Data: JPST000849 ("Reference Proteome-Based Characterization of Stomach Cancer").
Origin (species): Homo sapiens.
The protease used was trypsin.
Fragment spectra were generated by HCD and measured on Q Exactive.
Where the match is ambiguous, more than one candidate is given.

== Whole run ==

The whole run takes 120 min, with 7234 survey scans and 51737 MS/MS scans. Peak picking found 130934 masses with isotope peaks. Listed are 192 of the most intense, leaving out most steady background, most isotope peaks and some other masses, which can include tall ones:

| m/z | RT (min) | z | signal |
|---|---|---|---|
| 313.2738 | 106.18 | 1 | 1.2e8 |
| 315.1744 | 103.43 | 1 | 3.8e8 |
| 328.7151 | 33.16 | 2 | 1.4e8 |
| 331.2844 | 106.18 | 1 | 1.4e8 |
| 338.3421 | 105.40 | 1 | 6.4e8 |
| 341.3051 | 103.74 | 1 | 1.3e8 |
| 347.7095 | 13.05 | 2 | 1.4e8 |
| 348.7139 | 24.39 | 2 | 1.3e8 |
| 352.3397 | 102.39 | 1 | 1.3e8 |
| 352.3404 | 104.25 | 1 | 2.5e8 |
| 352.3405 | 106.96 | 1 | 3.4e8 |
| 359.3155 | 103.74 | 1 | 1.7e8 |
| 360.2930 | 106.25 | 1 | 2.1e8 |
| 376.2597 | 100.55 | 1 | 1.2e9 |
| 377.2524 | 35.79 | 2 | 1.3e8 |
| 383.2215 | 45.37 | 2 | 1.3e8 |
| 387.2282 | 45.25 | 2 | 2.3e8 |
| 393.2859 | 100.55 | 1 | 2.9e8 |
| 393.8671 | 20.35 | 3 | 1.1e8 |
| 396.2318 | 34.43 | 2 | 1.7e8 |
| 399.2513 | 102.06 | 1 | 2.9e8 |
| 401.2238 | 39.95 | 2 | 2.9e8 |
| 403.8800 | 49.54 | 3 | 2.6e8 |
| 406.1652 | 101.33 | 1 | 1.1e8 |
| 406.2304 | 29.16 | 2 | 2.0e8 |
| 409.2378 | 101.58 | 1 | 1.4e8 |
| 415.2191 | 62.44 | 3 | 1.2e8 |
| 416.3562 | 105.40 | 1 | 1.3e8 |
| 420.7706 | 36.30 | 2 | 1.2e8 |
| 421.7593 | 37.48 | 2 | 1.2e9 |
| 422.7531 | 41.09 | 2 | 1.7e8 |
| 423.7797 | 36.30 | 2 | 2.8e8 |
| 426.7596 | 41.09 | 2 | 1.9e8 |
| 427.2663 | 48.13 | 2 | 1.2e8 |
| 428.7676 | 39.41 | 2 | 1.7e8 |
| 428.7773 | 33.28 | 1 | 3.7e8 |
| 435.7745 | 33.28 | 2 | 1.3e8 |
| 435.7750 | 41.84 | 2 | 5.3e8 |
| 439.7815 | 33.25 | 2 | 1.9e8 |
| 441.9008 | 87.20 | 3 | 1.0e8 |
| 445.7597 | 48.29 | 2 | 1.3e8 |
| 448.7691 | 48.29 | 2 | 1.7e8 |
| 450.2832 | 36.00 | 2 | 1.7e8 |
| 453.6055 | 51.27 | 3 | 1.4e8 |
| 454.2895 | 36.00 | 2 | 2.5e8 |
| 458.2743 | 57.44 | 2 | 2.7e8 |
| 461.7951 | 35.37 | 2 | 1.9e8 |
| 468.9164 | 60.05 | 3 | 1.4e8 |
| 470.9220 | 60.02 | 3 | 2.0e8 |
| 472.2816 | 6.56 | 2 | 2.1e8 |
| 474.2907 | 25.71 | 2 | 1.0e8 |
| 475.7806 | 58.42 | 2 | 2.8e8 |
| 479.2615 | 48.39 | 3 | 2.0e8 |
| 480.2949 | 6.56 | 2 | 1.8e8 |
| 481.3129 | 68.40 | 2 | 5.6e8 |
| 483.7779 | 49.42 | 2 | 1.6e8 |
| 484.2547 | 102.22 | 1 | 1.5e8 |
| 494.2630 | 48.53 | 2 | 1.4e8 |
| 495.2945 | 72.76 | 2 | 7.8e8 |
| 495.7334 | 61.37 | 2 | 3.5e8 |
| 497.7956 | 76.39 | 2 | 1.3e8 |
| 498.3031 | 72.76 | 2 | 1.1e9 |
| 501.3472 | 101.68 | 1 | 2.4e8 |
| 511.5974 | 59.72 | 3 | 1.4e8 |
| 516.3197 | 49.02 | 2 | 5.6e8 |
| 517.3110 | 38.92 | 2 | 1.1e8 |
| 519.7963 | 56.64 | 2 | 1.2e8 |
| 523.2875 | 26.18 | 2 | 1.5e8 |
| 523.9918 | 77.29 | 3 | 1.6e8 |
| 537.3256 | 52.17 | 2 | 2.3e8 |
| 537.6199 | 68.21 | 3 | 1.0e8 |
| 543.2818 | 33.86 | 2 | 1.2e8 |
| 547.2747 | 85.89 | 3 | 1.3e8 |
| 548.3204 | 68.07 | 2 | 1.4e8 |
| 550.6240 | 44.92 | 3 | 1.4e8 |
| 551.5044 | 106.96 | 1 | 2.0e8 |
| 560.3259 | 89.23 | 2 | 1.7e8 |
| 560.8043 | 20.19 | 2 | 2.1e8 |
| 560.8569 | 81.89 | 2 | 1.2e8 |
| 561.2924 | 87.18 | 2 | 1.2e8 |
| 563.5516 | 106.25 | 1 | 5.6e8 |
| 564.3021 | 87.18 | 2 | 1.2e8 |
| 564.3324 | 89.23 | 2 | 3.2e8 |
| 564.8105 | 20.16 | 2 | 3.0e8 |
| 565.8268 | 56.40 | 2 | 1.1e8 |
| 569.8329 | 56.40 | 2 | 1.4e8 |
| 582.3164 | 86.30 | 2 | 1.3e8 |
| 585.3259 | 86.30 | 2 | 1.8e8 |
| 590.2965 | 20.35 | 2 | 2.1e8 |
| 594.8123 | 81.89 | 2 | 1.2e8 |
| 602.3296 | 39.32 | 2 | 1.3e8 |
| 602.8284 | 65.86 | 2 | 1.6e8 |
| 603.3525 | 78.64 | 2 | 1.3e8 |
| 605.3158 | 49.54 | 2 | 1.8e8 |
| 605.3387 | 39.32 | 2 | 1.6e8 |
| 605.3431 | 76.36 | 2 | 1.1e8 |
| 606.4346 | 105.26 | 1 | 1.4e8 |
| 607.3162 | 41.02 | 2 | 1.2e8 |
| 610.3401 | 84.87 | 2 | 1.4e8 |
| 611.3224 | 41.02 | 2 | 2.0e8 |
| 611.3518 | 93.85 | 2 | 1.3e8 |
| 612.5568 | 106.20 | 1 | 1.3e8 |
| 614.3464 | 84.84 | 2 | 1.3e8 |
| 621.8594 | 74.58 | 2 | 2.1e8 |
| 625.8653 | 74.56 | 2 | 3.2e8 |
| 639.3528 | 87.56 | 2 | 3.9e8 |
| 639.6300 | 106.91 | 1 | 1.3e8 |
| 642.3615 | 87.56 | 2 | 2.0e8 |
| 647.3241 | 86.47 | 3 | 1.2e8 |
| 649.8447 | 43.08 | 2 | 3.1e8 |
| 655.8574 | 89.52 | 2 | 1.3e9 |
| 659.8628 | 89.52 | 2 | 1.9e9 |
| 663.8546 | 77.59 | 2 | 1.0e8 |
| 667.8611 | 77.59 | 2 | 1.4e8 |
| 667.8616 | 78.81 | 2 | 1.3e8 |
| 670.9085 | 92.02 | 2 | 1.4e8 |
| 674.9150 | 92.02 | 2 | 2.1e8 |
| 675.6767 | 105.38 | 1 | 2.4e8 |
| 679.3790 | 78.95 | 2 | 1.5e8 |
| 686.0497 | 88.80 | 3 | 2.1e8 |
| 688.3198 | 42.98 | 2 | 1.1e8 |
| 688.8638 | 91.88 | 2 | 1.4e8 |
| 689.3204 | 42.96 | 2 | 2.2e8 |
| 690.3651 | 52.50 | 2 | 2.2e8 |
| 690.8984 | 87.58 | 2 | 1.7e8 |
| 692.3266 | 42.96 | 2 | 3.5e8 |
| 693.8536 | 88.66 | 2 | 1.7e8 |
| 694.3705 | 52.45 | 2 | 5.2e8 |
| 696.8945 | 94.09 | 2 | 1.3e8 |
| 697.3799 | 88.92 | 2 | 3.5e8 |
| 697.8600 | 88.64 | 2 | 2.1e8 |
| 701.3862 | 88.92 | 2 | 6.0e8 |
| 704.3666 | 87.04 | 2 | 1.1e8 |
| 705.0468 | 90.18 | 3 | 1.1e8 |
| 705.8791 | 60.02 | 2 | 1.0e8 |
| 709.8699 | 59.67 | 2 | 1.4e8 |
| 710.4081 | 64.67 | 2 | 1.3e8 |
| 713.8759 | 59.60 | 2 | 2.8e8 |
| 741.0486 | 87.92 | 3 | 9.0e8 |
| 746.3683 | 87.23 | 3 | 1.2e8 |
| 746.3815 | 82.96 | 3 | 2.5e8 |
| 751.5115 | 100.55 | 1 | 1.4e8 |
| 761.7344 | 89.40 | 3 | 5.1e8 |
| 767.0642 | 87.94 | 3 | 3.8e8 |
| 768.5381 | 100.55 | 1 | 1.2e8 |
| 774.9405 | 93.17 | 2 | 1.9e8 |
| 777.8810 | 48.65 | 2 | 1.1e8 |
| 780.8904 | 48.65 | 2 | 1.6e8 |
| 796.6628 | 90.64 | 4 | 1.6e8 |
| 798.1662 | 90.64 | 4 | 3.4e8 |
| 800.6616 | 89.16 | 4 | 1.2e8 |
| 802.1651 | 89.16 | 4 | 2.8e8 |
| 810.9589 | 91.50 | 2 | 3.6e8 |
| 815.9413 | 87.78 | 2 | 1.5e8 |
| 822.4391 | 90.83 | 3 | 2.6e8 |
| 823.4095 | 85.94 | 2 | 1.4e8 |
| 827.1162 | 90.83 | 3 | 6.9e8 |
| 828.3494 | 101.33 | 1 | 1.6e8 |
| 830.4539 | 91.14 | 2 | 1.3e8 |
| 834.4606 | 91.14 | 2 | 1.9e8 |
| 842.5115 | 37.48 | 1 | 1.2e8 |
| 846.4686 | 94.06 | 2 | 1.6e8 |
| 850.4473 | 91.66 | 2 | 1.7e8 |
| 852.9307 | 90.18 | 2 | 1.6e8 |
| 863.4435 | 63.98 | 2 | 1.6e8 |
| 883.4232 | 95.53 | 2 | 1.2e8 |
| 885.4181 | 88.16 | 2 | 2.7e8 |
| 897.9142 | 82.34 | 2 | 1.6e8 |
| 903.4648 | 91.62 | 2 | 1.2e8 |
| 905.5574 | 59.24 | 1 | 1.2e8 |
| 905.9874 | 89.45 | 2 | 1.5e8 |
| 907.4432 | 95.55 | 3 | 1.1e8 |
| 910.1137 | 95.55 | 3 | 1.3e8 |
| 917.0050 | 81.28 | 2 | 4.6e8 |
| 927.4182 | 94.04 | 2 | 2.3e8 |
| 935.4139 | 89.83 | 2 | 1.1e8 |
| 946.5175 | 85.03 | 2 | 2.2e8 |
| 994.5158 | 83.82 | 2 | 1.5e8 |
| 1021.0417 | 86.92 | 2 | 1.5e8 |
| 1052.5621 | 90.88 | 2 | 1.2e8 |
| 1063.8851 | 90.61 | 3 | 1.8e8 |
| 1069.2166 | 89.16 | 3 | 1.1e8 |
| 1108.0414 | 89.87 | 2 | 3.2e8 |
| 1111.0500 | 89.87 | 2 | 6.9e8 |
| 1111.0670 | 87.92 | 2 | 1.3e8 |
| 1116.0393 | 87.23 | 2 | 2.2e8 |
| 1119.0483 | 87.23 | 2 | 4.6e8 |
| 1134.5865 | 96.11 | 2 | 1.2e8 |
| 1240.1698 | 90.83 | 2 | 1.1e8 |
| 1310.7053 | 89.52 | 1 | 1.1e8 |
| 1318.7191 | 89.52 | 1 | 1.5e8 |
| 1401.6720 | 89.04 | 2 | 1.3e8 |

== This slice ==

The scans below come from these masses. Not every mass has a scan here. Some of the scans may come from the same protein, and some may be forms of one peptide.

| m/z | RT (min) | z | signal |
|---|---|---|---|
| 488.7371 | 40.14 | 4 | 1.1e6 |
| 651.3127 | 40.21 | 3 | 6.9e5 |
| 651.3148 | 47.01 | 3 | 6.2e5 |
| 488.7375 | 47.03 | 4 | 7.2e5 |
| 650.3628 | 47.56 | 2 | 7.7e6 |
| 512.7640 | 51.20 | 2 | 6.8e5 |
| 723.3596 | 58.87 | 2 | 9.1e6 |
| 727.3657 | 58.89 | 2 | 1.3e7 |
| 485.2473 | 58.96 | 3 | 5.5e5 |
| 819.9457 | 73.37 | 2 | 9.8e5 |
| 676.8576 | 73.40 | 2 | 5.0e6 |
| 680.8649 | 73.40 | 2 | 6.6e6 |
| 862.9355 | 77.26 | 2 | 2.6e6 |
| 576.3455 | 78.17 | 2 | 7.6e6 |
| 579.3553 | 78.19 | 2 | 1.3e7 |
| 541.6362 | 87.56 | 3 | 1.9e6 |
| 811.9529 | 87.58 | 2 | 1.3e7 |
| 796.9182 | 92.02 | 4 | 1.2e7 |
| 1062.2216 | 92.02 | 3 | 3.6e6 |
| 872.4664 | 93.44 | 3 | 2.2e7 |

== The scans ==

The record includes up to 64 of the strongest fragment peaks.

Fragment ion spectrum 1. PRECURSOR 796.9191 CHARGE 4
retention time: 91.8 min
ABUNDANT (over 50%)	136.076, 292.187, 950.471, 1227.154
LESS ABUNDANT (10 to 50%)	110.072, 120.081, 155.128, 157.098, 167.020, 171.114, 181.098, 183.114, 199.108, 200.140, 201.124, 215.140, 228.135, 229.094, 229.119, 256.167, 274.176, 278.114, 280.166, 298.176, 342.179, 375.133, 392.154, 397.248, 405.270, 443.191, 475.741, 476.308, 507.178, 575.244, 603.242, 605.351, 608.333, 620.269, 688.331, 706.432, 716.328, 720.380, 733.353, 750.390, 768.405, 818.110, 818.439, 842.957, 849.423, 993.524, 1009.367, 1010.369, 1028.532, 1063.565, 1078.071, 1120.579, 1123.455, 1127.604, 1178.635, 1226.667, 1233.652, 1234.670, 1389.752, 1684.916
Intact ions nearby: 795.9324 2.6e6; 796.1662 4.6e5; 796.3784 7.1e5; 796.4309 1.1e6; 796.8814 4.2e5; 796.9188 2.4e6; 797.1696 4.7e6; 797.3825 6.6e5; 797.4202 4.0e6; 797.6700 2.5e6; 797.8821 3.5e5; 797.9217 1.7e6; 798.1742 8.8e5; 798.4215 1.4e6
Ions assigned: [(155.128, "y_1 +K[+8.0142]"), (292.187, "y_2 +H"), (405.270, "y_3 +I"), (476.308, "y_4 +A"), (605.351, "y_5 +E"), (720.380, "y_6 +D"), (849.423, "y_7 +E"), (950.471, "y_8 +T"), (475.741, "y_8 2+"), (1063.565, "y_9 +L"), (1120.579, "y_10 +G"), (1684.916, "y_16"), (842.957, "y_16 2+"), (1028.532, "y_19 2+ +FSH"), (1078.071, "y_20 2+ +V"), (1127.604, "y_21 2+ +V"), (1226.667, "y_23 2+ +PT"), (818.110, "y_23 3+"), (229.119, "b_2 +LD"), (620.269, "b_5 +YNN"), (733.353, "b_6 +I"), (274.176, "y_2-H2O"), (603.242, "b_5-NH3"), (716.328, "b_6-NH3"), (201.124, "a_2"), (157.098, "VG internal"), (171.114, "IG internal"), (181.098, "PT-H2O internal"), (199.108, "PT internal"), (200.140, "NI-CO internal"), (215.140, "LT internal"), (228.135, "NI internal"), (229.094, "NN internal"), (278.114, "YN internal"), (280.166, "PTV-H2O internal"), (298.176, "PTV internal"), (342.179, "NNI internal"), (397.248, "PTVV internal"), (110.072, "Imm-H"), (120.081, "Imm-F"), (136.076, "Imm-Y"), (818.439, "y_23 3+ isotope")]
Peptide: LDYNNIPTVVFSHPPIGTVGLTEDEAIHK[+8.0142] - 99%
Source protein: Glutathione reductase, mitochondrial (GSR, P00390)

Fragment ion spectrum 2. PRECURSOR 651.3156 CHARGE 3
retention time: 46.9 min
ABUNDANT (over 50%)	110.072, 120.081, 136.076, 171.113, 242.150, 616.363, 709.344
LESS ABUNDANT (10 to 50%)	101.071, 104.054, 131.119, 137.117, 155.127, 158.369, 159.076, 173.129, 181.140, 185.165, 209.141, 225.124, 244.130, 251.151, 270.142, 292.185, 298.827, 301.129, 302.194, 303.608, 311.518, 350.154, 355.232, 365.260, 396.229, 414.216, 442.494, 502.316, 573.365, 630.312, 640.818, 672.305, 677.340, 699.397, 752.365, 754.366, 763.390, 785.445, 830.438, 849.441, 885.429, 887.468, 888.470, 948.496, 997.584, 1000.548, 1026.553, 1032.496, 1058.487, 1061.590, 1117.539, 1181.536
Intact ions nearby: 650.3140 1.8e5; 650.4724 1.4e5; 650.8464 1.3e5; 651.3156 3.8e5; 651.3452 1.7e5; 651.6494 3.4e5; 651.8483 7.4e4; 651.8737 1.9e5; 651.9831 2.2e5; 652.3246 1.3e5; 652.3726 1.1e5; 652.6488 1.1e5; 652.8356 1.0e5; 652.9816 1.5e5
Ions assigned: [(181.140, "y_1 +R[+6.0201]"), (365.260, "y_3 +AI"), (502.316, "y_4 +H"), (616.363, "y_6 +GG"), (763.390, "y_7 +M[+15.9949]"), (1181.536, "y_11"), (640.818, "y_12 2+ +V"), (709.344, "y_13 2+ +H"), (244.130, "b_3 +SGV"), (672.305, "b_6 +YQH"), (1058.487, "b_10"), (699.397, "y_7-CH4SO"), (830.438, "y_8-CH4SO"), (677.340, "y_13-CH4SO 2+"), (754.366, "b_7-NH3"), (101.071, "Imm-Q"), (104.054, "Imm-M"), (110.072, "Imm-H"), (136.076, "Imm-Y")]
Peptide: SGVYQHVTGEMM[+15.9949]GGHAIR[+6.0201] - 90%; alternatively SGVYQHVTGEM[+15.9949]MGGHAIR[+6.0201] - 10%
Source protein: Cathepsin B (CTSB, P07858)

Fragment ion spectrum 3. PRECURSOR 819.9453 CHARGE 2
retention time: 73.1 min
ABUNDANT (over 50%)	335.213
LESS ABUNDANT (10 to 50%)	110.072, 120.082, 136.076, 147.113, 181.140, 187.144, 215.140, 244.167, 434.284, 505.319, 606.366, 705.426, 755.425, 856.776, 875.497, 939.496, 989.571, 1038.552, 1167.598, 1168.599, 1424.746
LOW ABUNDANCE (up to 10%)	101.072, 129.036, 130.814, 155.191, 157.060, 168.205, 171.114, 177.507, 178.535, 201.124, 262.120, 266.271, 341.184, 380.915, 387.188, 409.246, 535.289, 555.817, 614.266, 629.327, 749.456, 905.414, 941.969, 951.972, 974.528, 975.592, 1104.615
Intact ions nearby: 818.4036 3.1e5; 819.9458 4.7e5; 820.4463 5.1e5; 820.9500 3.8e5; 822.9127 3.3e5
Ions assigned: [(181.140, "y_1 +R[+6.0201]"), (335.213, "y_3 +PG"), (434.284, "y_4 +V"), (505.319, "y_5 +A"), (606.366, "y_6 +T"), (705.426, "y_7 +V"), (939.496, "y_9 +SM[+15.9949]"), (1038.552, "y_10 +V"), (1167.598, "y_11 +E"), (1424.746, "y_14 +SGL"), (215.140, "b_2 +TL"), (875.497, "y_9-CH4SO"), (341.184, "b_4-H2O"), (187.144, "a_2"), (171.114, "GL internal"), (201.124, "LS internal"), (387.188, "SGLE internal")]
Peptide: TLSGLEVSM[+15.9949]VTAVPGR[+6.0201] - 99%
Source protein: Glutathione reductase, mitochondrial (GSR, P00390)

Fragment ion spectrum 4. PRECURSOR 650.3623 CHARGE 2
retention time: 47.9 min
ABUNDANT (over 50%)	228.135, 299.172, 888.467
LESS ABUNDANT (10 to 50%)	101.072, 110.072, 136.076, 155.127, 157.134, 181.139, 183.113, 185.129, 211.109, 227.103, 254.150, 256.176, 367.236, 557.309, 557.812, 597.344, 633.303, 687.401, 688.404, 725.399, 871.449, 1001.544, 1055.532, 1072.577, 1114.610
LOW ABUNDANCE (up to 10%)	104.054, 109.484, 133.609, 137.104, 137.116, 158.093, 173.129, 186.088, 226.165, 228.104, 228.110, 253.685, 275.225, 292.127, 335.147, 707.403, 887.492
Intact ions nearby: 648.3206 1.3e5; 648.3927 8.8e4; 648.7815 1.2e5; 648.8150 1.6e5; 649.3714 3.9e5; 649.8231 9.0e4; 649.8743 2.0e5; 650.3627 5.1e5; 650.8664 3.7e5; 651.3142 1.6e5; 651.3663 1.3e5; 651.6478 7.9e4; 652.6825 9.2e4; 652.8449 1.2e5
Ions assigned: [(155.127, "y_1 +K[+8.0142]"), (256.176, "y_2 +T"), (597.344, "y_5 +NNL"), (725.399, "y_6 +Q"), (888.467, "y_7 +Y"), (1001.544, "y_8 +I"), (1072.577, "y_9 +A"), (228.135, "b_2 +LN"), (299.172, "b_3 +A"), (137.116, "y_1-H2O"), (707.403, "y_6-H2O"), (871.449, "y_7-NH3"), (211.109, "b_2-NH3"), (557.309, "b_5-H2O"), (157.134, "AI-CO internal"), (158.093, "NA-CO internal"), (185.129, "AI internal"), (186.088, "NA internal"), (292.127, "YQ internal"), (101.072, "Imm-Q"), (136.076, "Imm-Y")]
Peptide: LNAIYQNNLTK[+8.0142] - 99%
Source protein: Glutathione reductase, mitochondrial (GSR, P00390)

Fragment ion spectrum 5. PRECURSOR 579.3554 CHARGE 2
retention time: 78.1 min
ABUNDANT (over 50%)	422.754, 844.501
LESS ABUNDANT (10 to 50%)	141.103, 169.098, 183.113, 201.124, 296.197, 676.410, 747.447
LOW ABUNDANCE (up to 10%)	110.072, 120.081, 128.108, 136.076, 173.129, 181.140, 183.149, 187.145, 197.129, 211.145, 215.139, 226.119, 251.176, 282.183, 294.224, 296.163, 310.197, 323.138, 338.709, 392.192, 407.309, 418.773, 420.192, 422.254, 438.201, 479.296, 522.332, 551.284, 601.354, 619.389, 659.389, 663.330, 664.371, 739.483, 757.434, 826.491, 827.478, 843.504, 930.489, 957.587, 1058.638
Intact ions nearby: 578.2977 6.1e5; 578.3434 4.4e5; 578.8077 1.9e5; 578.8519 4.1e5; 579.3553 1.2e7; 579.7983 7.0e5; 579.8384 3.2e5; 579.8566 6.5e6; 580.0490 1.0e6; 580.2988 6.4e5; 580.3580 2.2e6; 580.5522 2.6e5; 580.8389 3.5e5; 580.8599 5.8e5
Ions assigned: [(181.140, "y_1 +R[+6.0201]"), (294.224, "y_2 +L"), (407.309, "y_3 +I"), (522.332, "y_4 +D"), (619.389, "y_5 +P"), (310.197, "y_5 2+"), (676.410, "y_6 +G"), (338.709, "y_6 2+"), (747.447, "y_7 +A"), (844.501, "y_8 +P"), (422.754, "y_8 2+"), (957.587, "y_9 +L"), (479.296, "y_9 2+"), (1058.638, "y_10 +T"), (201.124, "b_2 +VT"), (659.389, "y_6-NH3"), (826.491, "y_8-H2O"), (827.478, "y_8-NH3"), (183.113, "b_2-H2O"), (296.197, "b_3-H2O"), (173.129, "a_2"), (141.103, "PA-CO internal"), (169.098, "PA internal"), (183.149, "LP-CO internal"), (187.145, "TL-CO internal"), (197.129, "TL-H2O internal"), (211.145, "LP internal"), (215.139, "TL internal"), (226.119, "PAG internal"), (282.183, "LPA internal"), (438.201, "PAGPD internal"), (551.284, "PAGPDI internal")]
Peptide: VTLPAGPDILR[+6.0201] - 99%
Source protein: Protein MAL2 (MAL2, Q969L2)

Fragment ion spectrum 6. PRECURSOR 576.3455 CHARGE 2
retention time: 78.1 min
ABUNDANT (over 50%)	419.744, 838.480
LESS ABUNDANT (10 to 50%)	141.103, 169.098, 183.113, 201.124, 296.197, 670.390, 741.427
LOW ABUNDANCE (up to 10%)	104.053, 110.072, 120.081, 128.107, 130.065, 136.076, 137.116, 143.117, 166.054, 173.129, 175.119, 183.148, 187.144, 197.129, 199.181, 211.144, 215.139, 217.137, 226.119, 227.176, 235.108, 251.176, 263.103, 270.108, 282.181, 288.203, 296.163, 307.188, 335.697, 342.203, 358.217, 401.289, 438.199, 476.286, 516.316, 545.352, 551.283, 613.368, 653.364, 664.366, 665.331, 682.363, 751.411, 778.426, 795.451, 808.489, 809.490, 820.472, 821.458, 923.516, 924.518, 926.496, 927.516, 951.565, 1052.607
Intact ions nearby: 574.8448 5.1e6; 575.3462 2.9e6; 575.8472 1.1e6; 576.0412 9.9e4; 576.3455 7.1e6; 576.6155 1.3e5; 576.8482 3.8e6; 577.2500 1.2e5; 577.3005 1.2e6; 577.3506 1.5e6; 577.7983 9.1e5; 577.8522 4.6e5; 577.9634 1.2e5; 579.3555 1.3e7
Against scan 5, the neutral mass is about 6.02 Da lighter. Recurring here: scan 5's b_2. Moved by the same mass: that scan's y_1 to 175.119, y_2 to 288.203, y_3 to 401.289, y_4 to 516.316, y_5 to 613.368.
Ions assigned: [(175.119, "y_1 +R"), (288.203, "y_2 +L"), (401.289, "y_3 +I"), (516.316, "y_4 +D"), (613.368, "y_5 +P"), (307.188, "y_5 2+"), (670.390, "y_6 +G"), (335.697, "y_6 2+"), (741.427, "y_7 +A"), (838.480, "y_8 +P"), (419.744, "y_8 2+"), (951.565, "y_9 +L"), (476.286, "y_9 2+"), (1052.607, "y_10 +T"), (201.124, "b_2 +VT"), (653.364, "y_6-NH3"), (820.472, "y_8-H2O"), (821.458, "y_8-NH3"), (183.113, "b_2-H2O"), (296.197, "b_3-H2O"), (173.129, "a_2"), (141.103, "PA-CO internal"), (169.098, "PA internal"), (183.148, "LP-CO internal"), (187.144, "TL-CO internal"), (197.129, "TL-H2O internal"), (199.181, "IL-CO internal"), (211.144, "LP internal"), (215.139, "TL internal"), (226.119, "PAG internal"), (227.176, "IL internal"), (270.108, "GPD internal"), (282.181, "LPA internal"), (342.203, "DIL internal"), (438.199, "PAGPD internal"), (551.283, "PAGPDI internal")]
Peptide: VTLPAGPDILR - 99%
Source protein: Protein MAL2 (MAL2, Q969L2)

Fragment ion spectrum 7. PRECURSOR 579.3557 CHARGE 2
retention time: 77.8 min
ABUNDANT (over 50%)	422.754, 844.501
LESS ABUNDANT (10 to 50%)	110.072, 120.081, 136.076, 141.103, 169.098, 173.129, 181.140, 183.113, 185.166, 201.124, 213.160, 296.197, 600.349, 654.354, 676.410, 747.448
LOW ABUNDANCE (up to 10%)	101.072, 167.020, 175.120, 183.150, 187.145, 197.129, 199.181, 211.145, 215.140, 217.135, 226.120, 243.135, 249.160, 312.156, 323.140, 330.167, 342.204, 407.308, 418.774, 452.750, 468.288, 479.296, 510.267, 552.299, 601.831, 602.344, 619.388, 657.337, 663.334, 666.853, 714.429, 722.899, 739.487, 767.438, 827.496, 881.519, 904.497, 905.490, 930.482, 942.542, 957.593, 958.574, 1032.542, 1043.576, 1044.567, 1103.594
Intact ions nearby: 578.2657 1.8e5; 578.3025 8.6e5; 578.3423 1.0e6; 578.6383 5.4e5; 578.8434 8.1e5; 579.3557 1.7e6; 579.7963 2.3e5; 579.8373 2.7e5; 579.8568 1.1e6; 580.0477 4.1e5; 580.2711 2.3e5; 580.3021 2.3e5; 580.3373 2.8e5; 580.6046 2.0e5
Same precursor as scan 5 and at about the same time. Shared peaks include that scan's y_3, y_5, y_6, y_7, y_8, y_8 2+, y_9 and y_9 2+.
Ions assigned: [(181.140, "y_1 +R[+6.0201]"), (407.308, "y_3 +IL"), (619.388, "y_5 +PD"), (676.410, "y_6 +G"), (747.448, "y_7 +A"), (844.501, "y_8 +P"), (422.754, "y_8 2+"), (957.593, "y_9 +L"), (479.296, "y_9 2+"), (201.124, "b_2 +VT"), (183.113, "b_2-H2O"), (296.197, "b_3-H2O"), (173.129, "a_2"), (141.103, "PA-CO internal"), (169.098, "PA internal"), (183.150, "LP-CO internal"), (187.145, "TL-CO internal"), (197.129, "TL-H2O internal"), (211.145, "LP internal"), (215.140, "TL internal"), (226.120, "PAG internal"), (342.204, "DIL internal")]
Peptide: VTLPAGPDILR[+6.0201] - 99%
Source protein: Protein MAL2 (MAL2, Q969L2)

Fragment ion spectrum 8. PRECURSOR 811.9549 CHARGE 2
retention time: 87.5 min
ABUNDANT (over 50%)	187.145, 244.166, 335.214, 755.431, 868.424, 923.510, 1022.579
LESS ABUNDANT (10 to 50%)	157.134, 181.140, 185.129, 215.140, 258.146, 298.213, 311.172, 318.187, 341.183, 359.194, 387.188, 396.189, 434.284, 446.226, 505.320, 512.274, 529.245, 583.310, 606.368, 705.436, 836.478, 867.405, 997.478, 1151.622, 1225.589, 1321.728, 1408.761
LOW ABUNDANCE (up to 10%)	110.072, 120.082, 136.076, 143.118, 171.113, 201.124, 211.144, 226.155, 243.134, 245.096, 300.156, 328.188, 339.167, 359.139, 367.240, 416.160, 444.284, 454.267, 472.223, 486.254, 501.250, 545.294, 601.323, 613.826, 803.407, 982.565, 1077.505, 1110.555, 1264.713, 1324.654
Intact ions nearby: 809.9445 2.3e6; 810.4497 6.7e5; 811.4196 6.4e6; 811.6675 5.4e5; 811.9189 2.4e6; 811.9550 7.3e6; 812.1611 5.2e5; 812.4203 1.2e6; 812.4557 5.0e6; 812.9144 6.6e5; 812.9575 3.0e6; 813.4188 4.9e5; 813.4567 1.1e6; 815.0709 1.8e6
Compared with scan 3, the neutral mass is about 15.98 Da lighter. Shared peaks include scan 3's b_2, y_1, y_3, y_4, y_5, y_6 and y_7. Shifted by that mass: scan 3's y_9 to 923.510, y_10 to 1022.579, y_11 to 1151.622, y_14 to 1408.761.
Ions assigned: [(181.140, "y_1 +R[+6.0201]"), (335.214, "y_3 +PG"), (434.284, "y_4 +V"), (505.320, "y_5 +A"), (606.368, "y_6 +T"), (705.436, "y_7 +V"), (836.478, "y_8 +M"), (923.510, "y_9 +S"), (1022.579, "y_10 +V"), (1151.622, "y_11 +E"), (1264.713, "y_12 +L"), (1321.728, "y_13 +G"), (1408.761, "y_14 +S"), (215.140, "b_2 +TL"), (359.194, "b_4 +SG"), (601.323, "b_6 +LE"), (318.187, "y_3-NH3"), (341.183, "b_4-H2O"), (454.267, "b_5-H2O"), (583.310, "b_6-H2O"), (187.145, "a_2"), (143.118, "GL-CO internal"), (171.113, "GL internal"), (201.124, "LS internal"), (243.134, "LE internal"), (258.146, "LSG internal"), (300.156, "GLE internal"), (387.188, "SGLE internal")]
Peptide: TLSGLEVSMVTAVPGR[+6.0201] - 90%
Source protein: Glutathione reductase, mitochondrial (GSR, P00390)

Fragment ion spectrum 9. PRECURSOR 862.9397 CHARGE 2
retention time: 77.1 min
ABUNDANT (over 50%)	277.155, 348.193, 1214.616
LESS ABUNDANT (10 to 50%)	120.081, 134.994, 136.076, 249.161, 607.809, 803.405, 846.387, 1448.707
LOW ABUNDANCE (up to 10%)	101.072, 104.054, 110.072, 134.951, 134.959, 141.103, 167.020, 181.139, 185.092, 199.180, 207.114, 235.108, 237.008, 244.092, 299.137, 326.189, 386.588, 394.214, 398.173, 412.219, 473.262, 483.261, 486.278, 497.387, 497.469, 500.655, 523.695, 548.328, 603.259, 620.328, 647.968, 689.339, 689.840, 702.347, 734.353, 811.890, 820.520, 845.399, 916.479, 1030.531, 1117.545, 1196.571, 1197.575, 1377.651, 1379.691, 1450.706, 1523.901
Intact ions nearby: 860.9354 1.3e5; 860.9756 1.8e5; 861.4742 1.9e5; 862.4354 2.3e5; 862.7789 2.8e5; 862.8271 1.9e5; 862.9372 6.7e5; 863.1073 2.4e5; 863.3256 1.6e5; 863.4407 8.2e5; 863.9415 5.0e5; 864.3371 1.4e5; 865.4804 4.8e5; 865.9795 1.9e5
Ions assigned: [(181.139, "y_1 +R[+6.0201]"), (486.278, "y_4 +TGF"), (702.347, "y_6 +SE"), (803.405, "y_7 +T"), (916.479, "y_8 +I"), (1030.531, "y_9 +N"), (1117.545, "y_10 +S"), (1214.616, "y_11 +P"), (607.809, "y_11 2+"), (1377.651, "y_12 +Y"), (689.339, "y_12 2+"), (1448.707, "y_13 +A"), (277.155, "b_2 +IY"), (348.193, "b_3 +A"), (1197.575, "y_11-NH3"), (249.161, "a_2"), (185.092, "PS internal"), (207.114, "YA-CO internal"), (235.108, "YA internal"), (299.137, "PSN internal"), (398.173, "YAY internal"), (412.219, "PSNI internal"), (120.081, "Imm-F"), (136.076, "Imm-Y"), (689.840, "y_12 2+ isotope")]
Peptide: IYAYPSNITSETGFR[+6.0201] - 99%
Source protein: Transmembrane protein 192 (TMEM192, Q8IY95)

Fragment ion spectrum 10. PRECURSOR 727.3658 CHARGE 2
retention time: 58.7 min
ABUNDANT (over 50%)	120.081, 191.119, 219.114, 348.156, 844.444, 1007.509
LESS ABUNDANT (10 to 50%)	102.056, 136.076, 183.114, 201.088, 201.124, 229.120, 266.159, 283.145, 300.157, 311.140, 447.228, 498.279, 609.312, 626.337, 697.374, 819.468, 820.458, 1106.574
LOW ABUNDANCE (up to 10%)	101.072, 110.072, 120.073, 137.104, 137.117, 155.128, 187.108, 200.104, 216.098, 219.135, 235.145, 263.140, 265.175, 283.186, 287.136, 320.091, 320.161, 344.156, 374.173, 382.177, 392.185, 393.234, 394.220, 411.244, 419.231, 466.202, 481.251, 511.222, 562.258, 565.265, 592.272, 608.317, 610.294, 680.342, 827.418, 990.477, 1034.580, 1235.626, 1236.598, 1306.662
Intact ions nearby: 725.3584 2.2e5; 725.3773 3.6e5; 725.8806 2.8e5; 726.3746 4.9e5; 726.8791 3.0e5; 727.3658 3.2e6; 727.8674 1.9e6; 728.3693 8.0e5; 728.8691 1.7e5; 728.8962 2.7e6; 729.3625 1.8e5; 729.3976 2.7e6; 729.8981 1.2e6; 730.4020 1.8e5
Ions assigned: [(155.128, "y_1 +K[+8.0142]"), (283.186, "y_2 +Q"), (411.244, "y_3 +Q"), (498.279, "y_4 +S"), (626.337, "y_5 +Q"), (697.374, "y_6 +A"), (844.444, "y_7 +F"), (1007.509, "y_8 +Y"), (1106.574, "y_9 +V"), (1235.626, "y_10 +E"), (1306.662, "y_11 +A"), (219.114, "b_2 +FA"), (348.156, "b_3 +E"), (447.228, "b_4 +V"), (610.294, "b_5 +Y"), (137.117, "y_1-H2O"), (265.175, "y_2-H2O"), (266.159, "y_2-NH3"), (393.234, "y_3-H2O"), (394.220, "y_3-NH3"), (481.251, "y_4-NH3"), (609.312, "y_5-NH3"), (680.342, "y_6-NH3"), (827.418, "y_7-NH3"), (990.477, "y_8-NH3"), (191.119, "a_2"), (320.161, "a_3"), (419.231, "a_4"), (200.104, "AQ internal"), (201.088, "AE internal"), (201.124, "EV-CO internal"), (216.098, "QS internal"), (229.120, "EV internal"), (235.145, "VY-CO internal"), (263.140, "VY internal"), (283.145, "YF-CO internal"), (287.136, "AQS internal"), (300.157, "AEV internal"), (311.140, "YF internal"), (344.156, "QSQ internal"), (374.173, "EVY-H2O internal"), (382.177, "YFA internal"), (392.185, "EVY internal"), (101.072, "Imm-Q"), (102.056, "Imm-E"), (120.081, "Imm-F"), (136.076, "Imm-Y")]
Peptide: FAEVYFAQSQQK[+8.0142] - 99%
Source protein: Malectin (MLEC, Q14165)

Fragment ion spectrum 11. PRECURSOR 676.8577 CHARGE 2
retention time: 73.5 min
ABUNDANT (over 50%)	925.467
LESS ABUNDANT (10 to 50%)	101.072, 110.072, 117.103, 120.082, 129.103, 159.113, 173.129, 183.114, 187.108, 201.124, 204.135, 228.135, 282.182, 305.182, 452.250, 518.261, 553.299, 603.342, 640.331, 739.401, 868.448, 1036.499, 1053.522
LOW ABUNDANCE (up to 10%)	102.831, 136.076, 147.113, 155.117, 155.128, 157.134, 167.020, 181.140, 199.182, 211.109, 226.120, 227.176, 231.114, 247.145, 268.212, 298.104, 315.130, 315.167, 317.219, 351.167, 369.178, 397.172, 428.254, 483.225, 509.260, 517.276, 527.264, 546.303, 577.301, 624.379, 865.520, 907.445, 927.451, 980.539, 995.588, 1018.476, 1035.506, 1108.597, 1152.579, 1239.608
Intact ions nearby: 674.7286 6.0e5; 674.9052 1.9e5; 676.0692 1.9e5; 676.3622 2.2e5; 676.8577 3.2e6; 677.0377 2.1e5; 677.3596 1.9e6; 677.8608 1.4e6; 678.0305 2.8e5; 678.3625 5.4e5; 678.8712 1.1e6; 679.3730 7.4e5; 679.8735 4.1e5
Ions assigned: [(147.113, "y_1 +K"), (204.135, "y_2 +G"), (305.182, "y_3 +T"), (452.250, "y_4 +F"), (553.299, "y_5 +T"), (640.331, "y_6 +S"), (739.401, "y_7 +V"), (868.448, "y_8 +E"), (925.467, "y_9 +G"), (1053.522, "y_10 +Q"), (527.264, "y_10 2+"), (1152.579, "y_11 +V"), (1239.608, "y_12 +S"), (201.124, "b_2 +LS"), (428.254, "b_4 +VQ"), (129.103, "y_1-H2O"), (187.108, "y_2-NH3"), (907.445, "y_9-H2O"), (1035.506, "y_10-H2O"), (1036.499, "y_10-NH3"), (518.261, "y_10-H2O 2+"), (183.114, "b_2-H2O"), (282.182, "b_3-H2O"), (173.129, "a_2"), (228.135, "VQ internal"), (315.130, "QGE internal"), (315.167, "SVQ internal"), (101.072, "Imm-Q"), (120.082, "Imm-F")]
Peptide: LSVQGEVSTFTGK - 99%
Source protein: Malectin (MLEC, Q14165)

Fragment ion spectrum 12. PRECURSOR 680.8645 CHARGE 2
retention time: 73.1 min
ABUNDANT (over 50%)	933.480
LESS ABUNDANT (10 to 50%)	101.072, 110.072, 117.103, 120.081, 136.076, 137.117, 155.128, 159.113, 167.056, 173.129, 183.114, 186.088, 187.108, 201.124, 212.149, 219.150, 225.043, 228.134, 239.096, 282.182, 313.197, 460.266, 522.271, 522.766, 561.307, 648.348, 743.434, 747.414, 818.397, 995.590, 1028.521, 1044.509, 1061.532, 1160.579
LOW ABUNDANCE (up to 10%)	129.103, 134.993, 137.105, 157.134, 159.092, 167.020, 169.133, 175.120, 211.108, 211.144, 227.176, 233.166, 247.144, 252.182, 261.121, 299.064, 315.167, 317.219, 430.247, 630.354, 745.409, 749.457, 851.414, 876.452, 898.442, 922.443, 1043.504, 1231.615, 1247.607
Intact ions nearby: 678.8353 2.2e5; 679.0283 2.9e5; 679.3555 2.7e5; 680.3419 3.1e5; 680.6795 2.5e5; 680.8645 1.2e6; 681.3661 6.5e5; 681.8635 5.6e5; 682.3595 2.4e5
Against scan 11, this peptide measures about 8.01 Da heavier. The peaks in common include scan 11's b_2. Shifted by that mass: scan 11's y_1 to 155.128, y_2 to 212.149, y_3 to 313.197, y_4 to 460.266, y_5 to 561.307.
Ions assigned: [(155.128, "y_1 +K[+8.0142]"), (212.149, "y_2 +G"), (313.197, "y_3 +T"), (460.266, "y_4 +F"), (561.307, "y_5 +T"), (648.348, "y_6 +S"), (747.414, "y_7 +V"), (876.452, "y_8 +E"), (933.480, "y_9 +G"), (1061.532, "y_10 +Q"), (201.124, "b_2 +LS"), (137.117, "y_1-H2O"), (1044.509, "y_10-NH3"), (522.271, "y_10-H2O 2+"), (183.114, "b_2-H2O"), (282.182, "b_3-H2O"), (173.129, "a_2"), (159.113, "SV-CO internal"), (186.088, "QG internal"), (187.108, "SV internal"), (228.134, "VQ internal"), (315.167, "SVQ internal"), (101.072, "Imm-Q"), (120.081, "Imm-F")]
Peptide: LSVQGEVSTFTGK[+8.0142] - 99%
Source protein: Malectin (MLEC, Q14165)

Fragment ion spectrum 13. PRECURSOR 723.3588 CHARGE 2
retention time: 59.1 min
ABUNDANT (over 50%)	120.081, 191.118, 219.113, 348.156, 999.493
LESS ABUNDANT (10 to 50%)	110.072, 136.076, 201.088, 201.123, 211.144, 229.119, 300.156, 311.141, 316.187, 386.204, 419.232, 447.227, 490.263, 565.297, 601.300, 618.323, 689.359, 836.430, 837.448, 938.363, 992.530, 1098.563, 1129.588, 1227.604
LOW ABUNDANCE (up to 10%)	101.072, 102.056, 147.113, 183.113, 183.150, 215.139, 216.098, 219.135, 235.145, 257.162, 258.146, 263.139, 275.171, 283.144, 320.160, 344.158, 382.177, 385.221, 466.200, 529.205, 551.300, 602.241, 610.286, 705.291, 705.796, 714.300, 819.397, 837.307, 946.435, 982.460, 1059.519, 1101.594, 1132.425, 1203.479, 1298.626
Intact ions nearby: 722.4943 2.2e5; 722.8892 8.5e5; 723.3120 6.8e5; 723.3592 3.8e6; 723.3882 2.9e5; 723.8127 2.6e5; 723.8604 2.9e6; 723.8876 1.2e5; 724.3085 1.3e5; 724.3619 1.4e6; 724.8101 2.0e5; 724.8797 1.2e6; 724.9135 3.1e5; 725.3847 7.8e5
Relative to scan 10, the neutral mass is about 8.01 Da lighter. Shared peaks include scan 10's b_2, b_3, b_4 and b_5. Moved by the same mass: that scan's y_1 to 147.113, y_2 to 275.171, y_4 to 490.263, y_5 to 618.323, y_6 to 689.359.
Ions assigned: [(147.113, "y_1 +K"), (275.171, "y_2 +Q"), (490.263, "y_4 +SQ"), (618.323, "y_5 +Q"), (689.359, "y_6 +A"), (836.430, "y_7 +F"), (999.493, "y_8 +Y"), (1098.563, "y_9 +V"), (1227.604, "y_10 +E"), (219.113, "b_2 +FA"), (348.156, "b_3 +E"), (447.227, "b_4 +V"), (610.286, "b_5 +Y"), (257.162, "y_2-H2O"), (258.146, "y_2-NH3"), (385.221, "y_3-H2O"), (386.204, "y_3-NH3"), (601.300, "y_5-NH3"), (819.397, "y_7-NH3"), (982.460, "y_8-NH3"), (191.118, "a_2"), (320.160, "a_3"), (419.232, "a_4"), (201.088, "AE internal"), (201.123, "EV-CO internal"), (216.098, "QS internal"), (229.119, "EV internal"), (235.145, "VY-CO internal"), (263.139, "VY internal"), (283.144, "YF-CO internal"), (300.156, "AEV internal"), (311.141, "YF internal"), (344.158, "QSQ internal"), (382.177, "YFA internal"), (101.072, "Imm-Q"), (102.056, "Imm-E"), (120.081, "Imm-F"), (136.076, "Imm-Y")]
Peptide: FAEVYFAQSQQK - 99%
Source protein: Malectin (MLEC, Q14165)

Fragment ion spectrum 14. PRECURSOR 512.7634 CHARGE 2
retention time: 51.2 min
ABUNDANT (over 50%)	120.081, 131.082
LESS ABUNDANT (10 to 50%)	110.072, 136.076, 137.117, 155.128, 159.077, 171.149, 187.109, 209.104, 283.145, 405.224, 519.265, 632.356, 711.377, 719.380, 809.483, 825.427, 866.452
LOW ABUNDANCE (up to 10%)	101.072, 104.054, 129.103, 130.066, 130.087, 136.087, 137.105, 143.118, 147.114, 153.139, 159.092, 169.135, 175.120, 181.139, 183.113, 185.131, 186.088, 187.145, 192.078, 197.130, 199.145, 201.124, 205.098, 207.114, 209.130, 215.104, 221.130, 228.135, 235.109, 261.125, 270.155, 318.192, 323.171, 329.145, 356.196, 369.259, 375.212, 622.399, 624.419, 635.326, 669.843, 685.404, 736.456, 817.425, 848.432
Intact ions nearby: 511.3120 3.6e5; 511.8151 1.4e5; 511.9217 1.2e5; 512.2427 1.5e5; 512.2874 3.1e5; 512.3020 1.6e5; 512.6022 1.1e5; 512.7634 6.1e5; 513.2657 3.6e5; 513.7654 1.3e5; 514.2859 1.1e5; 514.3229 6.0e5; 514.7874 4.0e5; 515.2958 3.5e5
Ions assigned: [(155.128, "y_1 +K[+8.0142]"), (318.192, "y_2 +Y"), (405.224, "y_3 +S"), (519.265, "y_4 +N"), (632.356, "y_5 +L"), (719.380, "y_6 +S"), (866.452, "y_7 +F"), (159.077, "b_2 +SA"), (137.117, "y_1-H2O"), (131.082, "a_2"), (183.113, "SL-H2O internal"), (201.124, "SL internal"), (207.114, "FS-CO internal"), (228.135, "LN internal"), (235.109, "FS internal"), (120.081, "Imm-F"), (136.076, "Imm-Y")]
Peptide: SAFSLNSYK[+8.0142] - 99%
Source protein: Fucose-1-phosphate guanylyltransferase (FPGT, O14772)

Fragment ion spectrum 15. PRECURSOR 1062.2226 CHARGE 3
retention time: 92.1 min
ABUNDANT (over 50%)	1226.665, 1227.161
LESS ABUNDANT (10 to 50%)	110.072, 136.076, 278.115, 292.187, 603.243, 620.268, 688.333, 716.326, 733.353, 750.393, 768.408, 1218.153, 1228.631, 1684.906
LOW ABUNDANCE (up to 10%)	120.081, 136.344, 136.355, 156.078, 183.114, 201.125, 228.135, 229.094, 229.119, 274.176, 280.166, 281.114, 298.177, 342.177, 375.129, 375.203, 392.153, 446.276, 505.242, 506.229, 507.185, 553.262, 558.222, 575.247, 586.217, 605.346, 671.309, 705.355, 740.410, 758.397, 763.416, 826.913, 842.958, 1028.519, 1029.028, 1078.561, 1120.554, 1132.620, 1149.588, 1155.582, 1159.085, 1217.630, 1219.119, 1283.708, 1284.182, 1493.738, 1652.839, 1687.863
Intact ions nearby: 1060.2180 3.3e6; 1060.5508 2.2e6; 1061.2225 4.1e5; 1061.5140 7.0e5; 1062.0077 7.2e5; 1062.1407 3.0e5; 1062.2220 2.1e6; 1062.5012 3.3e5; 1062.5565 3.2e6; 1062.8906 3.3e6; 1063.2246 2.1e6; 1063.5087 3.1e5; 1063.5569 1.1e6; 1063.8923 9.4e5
The same neutral mass as scan 1, at another charge and at about the same time. Recurring here: that scan's b_6, y_2, y_5, y_10, y_16, y_16 2+, y_19 2+ and y_23 2+.
Ions assigned: [(292.187, "y_2 +HK[+8.0142]"), (605.346, "y_5 +EAI"), (1120.554, "y_10"), (1684.906, "y_16"), (842.958, "y_16 2+"), (1028.519, "y_19 2+ +FSH"), (1226.665, "y_23 2+"), (229.119, "b_2 +LD"), (506.229, "b_4 +YN"), (620.268, "b_5 +N"), (733.353, "b_6 +I"), (274.176, "y_2-H2O"), (1217.630, "y_23-H2O 2+"), (1218.153, "y_23-NH3 2+"), (603.243, "b_5-NH3"), (716.326, "b_6-NH3"), (201.125, "a_2"), (705.355, "a_6"), (228.135, "NI internal"), (229.094, "NN internal"), (278.115, "YN internal"), (280.166, "PTV-H2O internal"), (298.177, "PTV internal"), (342.177, "NNI internal"), (505.242, "YNNI internal"), (507.185, "DYNN internal"), (110.072, "Imm-H"), (120.081, "Imm-F"), (136.076, "Imm-Y"), (1029.028, "y_19 2+ isotope"), (1227.161, "y_23 2+ isotope")]
Peptide: LDYNNIPTVVFSHPPIGTVGLTEDEAIHK[+8.0142] - 90%
Source protein: Glutathione reductase, mitochondrial (GSR, P00390)

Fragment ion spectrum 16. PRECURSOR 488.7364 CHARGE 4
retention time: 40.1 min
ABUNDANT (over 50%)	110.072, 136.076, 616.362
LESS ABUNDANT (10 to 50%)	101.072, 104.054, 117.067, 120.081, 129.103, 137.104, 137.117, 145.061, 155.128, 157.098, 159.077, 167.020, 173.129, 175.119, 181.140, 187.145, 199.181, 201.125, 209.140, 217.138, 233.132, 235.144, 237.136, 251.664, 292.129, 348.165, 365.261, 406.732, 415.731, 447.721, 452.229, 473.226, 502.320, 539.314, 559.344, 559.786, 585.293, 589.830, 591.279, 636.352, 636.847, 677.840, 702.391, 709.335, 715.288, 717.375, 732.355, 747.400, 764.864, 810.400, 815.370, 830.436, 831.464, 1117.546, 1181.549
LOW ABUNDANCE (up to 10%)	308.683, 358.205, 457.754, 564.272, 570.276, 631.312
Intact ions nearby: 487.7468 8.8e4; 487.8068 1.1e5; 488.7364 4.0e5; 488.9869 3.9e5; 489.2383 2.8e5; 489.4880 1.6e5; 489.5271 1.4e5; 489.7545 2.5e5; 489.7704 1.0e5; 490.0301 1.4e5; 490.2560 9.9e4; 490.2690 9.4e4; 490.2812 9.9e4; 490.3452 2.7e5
The same neutral mass as scan 2, in a different charge state, but 7 min earlier. A modification may sit on another residue here, which would move the fragments between the two sites. The peaks in common include scan 2's y_1, y_3, y_4, y_6, y_11 and y_13 2+.
Ions assigned: [(181.140, "y_1 +R[+6.0201]"), (365.261, "y_3 +AI"), (502.320, "y_4 +H"), (251.664, "y_4 2+"), (559.344, "y_5 +G"), (616.362, "y_6 +G"), (308.683, "y_6 2+"), (747.400, "y_7 +M"), (447.721, "y_8 2+ +M[+15.9949]"), (1181.549, "y_11 +TGE"), (591.279, "y_11 2+"), (709.335, "y_13 2+ +HV"), (473.226, "y_13 3+"), (570.276, "y_15 3+ +YQ"), (145.061, "b_2 +SG"), (830.436, "y_8-CH4SO"), (1117.546, "y_11-CH4SO"), (764.864, "y_14-NH3 2+"), (117.067, "a_2"), (129.103, "GV-CO internal"), (157.098, "GV internal"), (159.077, "TG internal"), (173.129, "VT-CO internal"), (201.125, "VT internal"), (209.140, "HV-CO internal"), (237.136, "HV internal"), (292.129, "YQ internal"), (101.072, "Imm-Q"), (104.054, "Imm-M"), (110.072, "Imm-H"), (136.076, "Imm-Y")]
Peptide: SGVYQHVTGEM[+15.9949]MGGHAIR[+6.0201] - 95%; alternatively SGVYQHVTGEMM[+15.9949]GGHAIR[+6.0201] - 5%
Source protein: Cathepsin B (CTSB, P07858)

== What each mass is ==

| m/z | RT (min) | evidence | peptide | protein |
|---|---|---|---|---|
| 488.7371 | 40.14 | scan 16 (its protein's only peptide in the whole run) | SGVYQHVTGEM[+15.9949]MGGHAIR[+6.0201] (site uncertain) | CTSB (rests on one peptide) |
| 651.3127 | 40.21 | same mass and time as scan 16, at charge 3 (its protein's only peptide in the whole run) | SGVYQHVTGEM[+15.9949]MGGHAIR[+6.0201] (site uncertain) | CTSB (rests on one peptide) |
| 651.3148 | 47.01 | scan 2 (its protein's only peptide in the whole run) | SGVYQHVTGEMM[+15.9949]GGHAIR[+6.0201] (site uncertain) | CTSB (rests on one peptide) |
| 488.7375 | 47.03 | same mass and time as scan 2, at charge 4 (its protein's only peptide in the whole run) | SGVYQHVTGEMM[+15.9949]GGHAIR[+6.0201] (site uncertain) | CTSB (rests on one peptide) |
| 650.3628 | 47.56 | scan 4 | LNAIYQNNLTK[+8.0142] | GSR |
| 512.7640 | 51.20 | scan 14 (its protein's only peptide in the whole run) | SAFSLNSYK[+8.0142] | FPGT (rests on one peptide) |
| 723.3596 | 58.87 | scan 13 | FAEVYFAQSQQK | MLEC |
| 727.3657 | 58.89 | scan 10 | FAEVYFAQSQQK[+8.0142] | MLEC |
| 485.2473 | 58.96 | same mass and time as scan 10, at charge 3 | FAEVYFAQSQQK[+8.0142] | MLEC |
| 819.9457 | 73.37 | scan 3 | TLSGLEVSM[+15.9949]VTAVPGR[+6.0201] | GSR |
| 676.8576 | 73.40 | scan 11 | LSVQGEVSTFTGK | MLEC |
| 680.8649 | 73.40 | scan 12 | LSVQGEVSTFTGK[+8.0142] | MLEC |
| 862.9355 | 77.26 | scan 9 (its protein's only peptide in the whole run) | IYAYPSNITSETGFR[+6.0201] | TMEM192 (rests on one peptide) |
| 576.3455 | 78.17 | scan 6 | VTLPAGPDILR | MAL2 |
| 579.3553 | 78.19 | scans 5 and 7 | VTLPAGPDILR[+6.0201] | MAL2 |
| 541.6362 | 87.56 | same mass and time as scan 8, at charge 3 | TLSGLEVSMVTAVPGR[+6.0201] | GSR |
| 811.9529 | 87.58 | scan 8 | TLSGLEVSMVTAVPGR[+6.0201] | GSR |
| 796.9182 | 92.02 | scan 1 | LDYNNIPTVVFSHPPIGTVGLTEDEAIHK[+8.0142] | GSR |
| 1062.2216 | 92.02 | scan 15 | LDYNNIPTVVFSHPPIGTVGLTEDEAIHK[+8.0142] | GSR |
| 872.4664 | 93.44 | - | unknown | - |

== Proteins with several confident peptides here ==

- Scans 1, 3, 4, 8 and 15: 3 peptides of Glutathione reductase, mitochondrial (GSR, P00390). These scans cover residues 154-164, 301-316 and 406-434 of its 522 residues.
- Scans 10, 11, 12 and 13: 2 peptides of Malectin (MLEC, Q14165). These scans cover residues 127-138 and 178-190 of its 292 residues.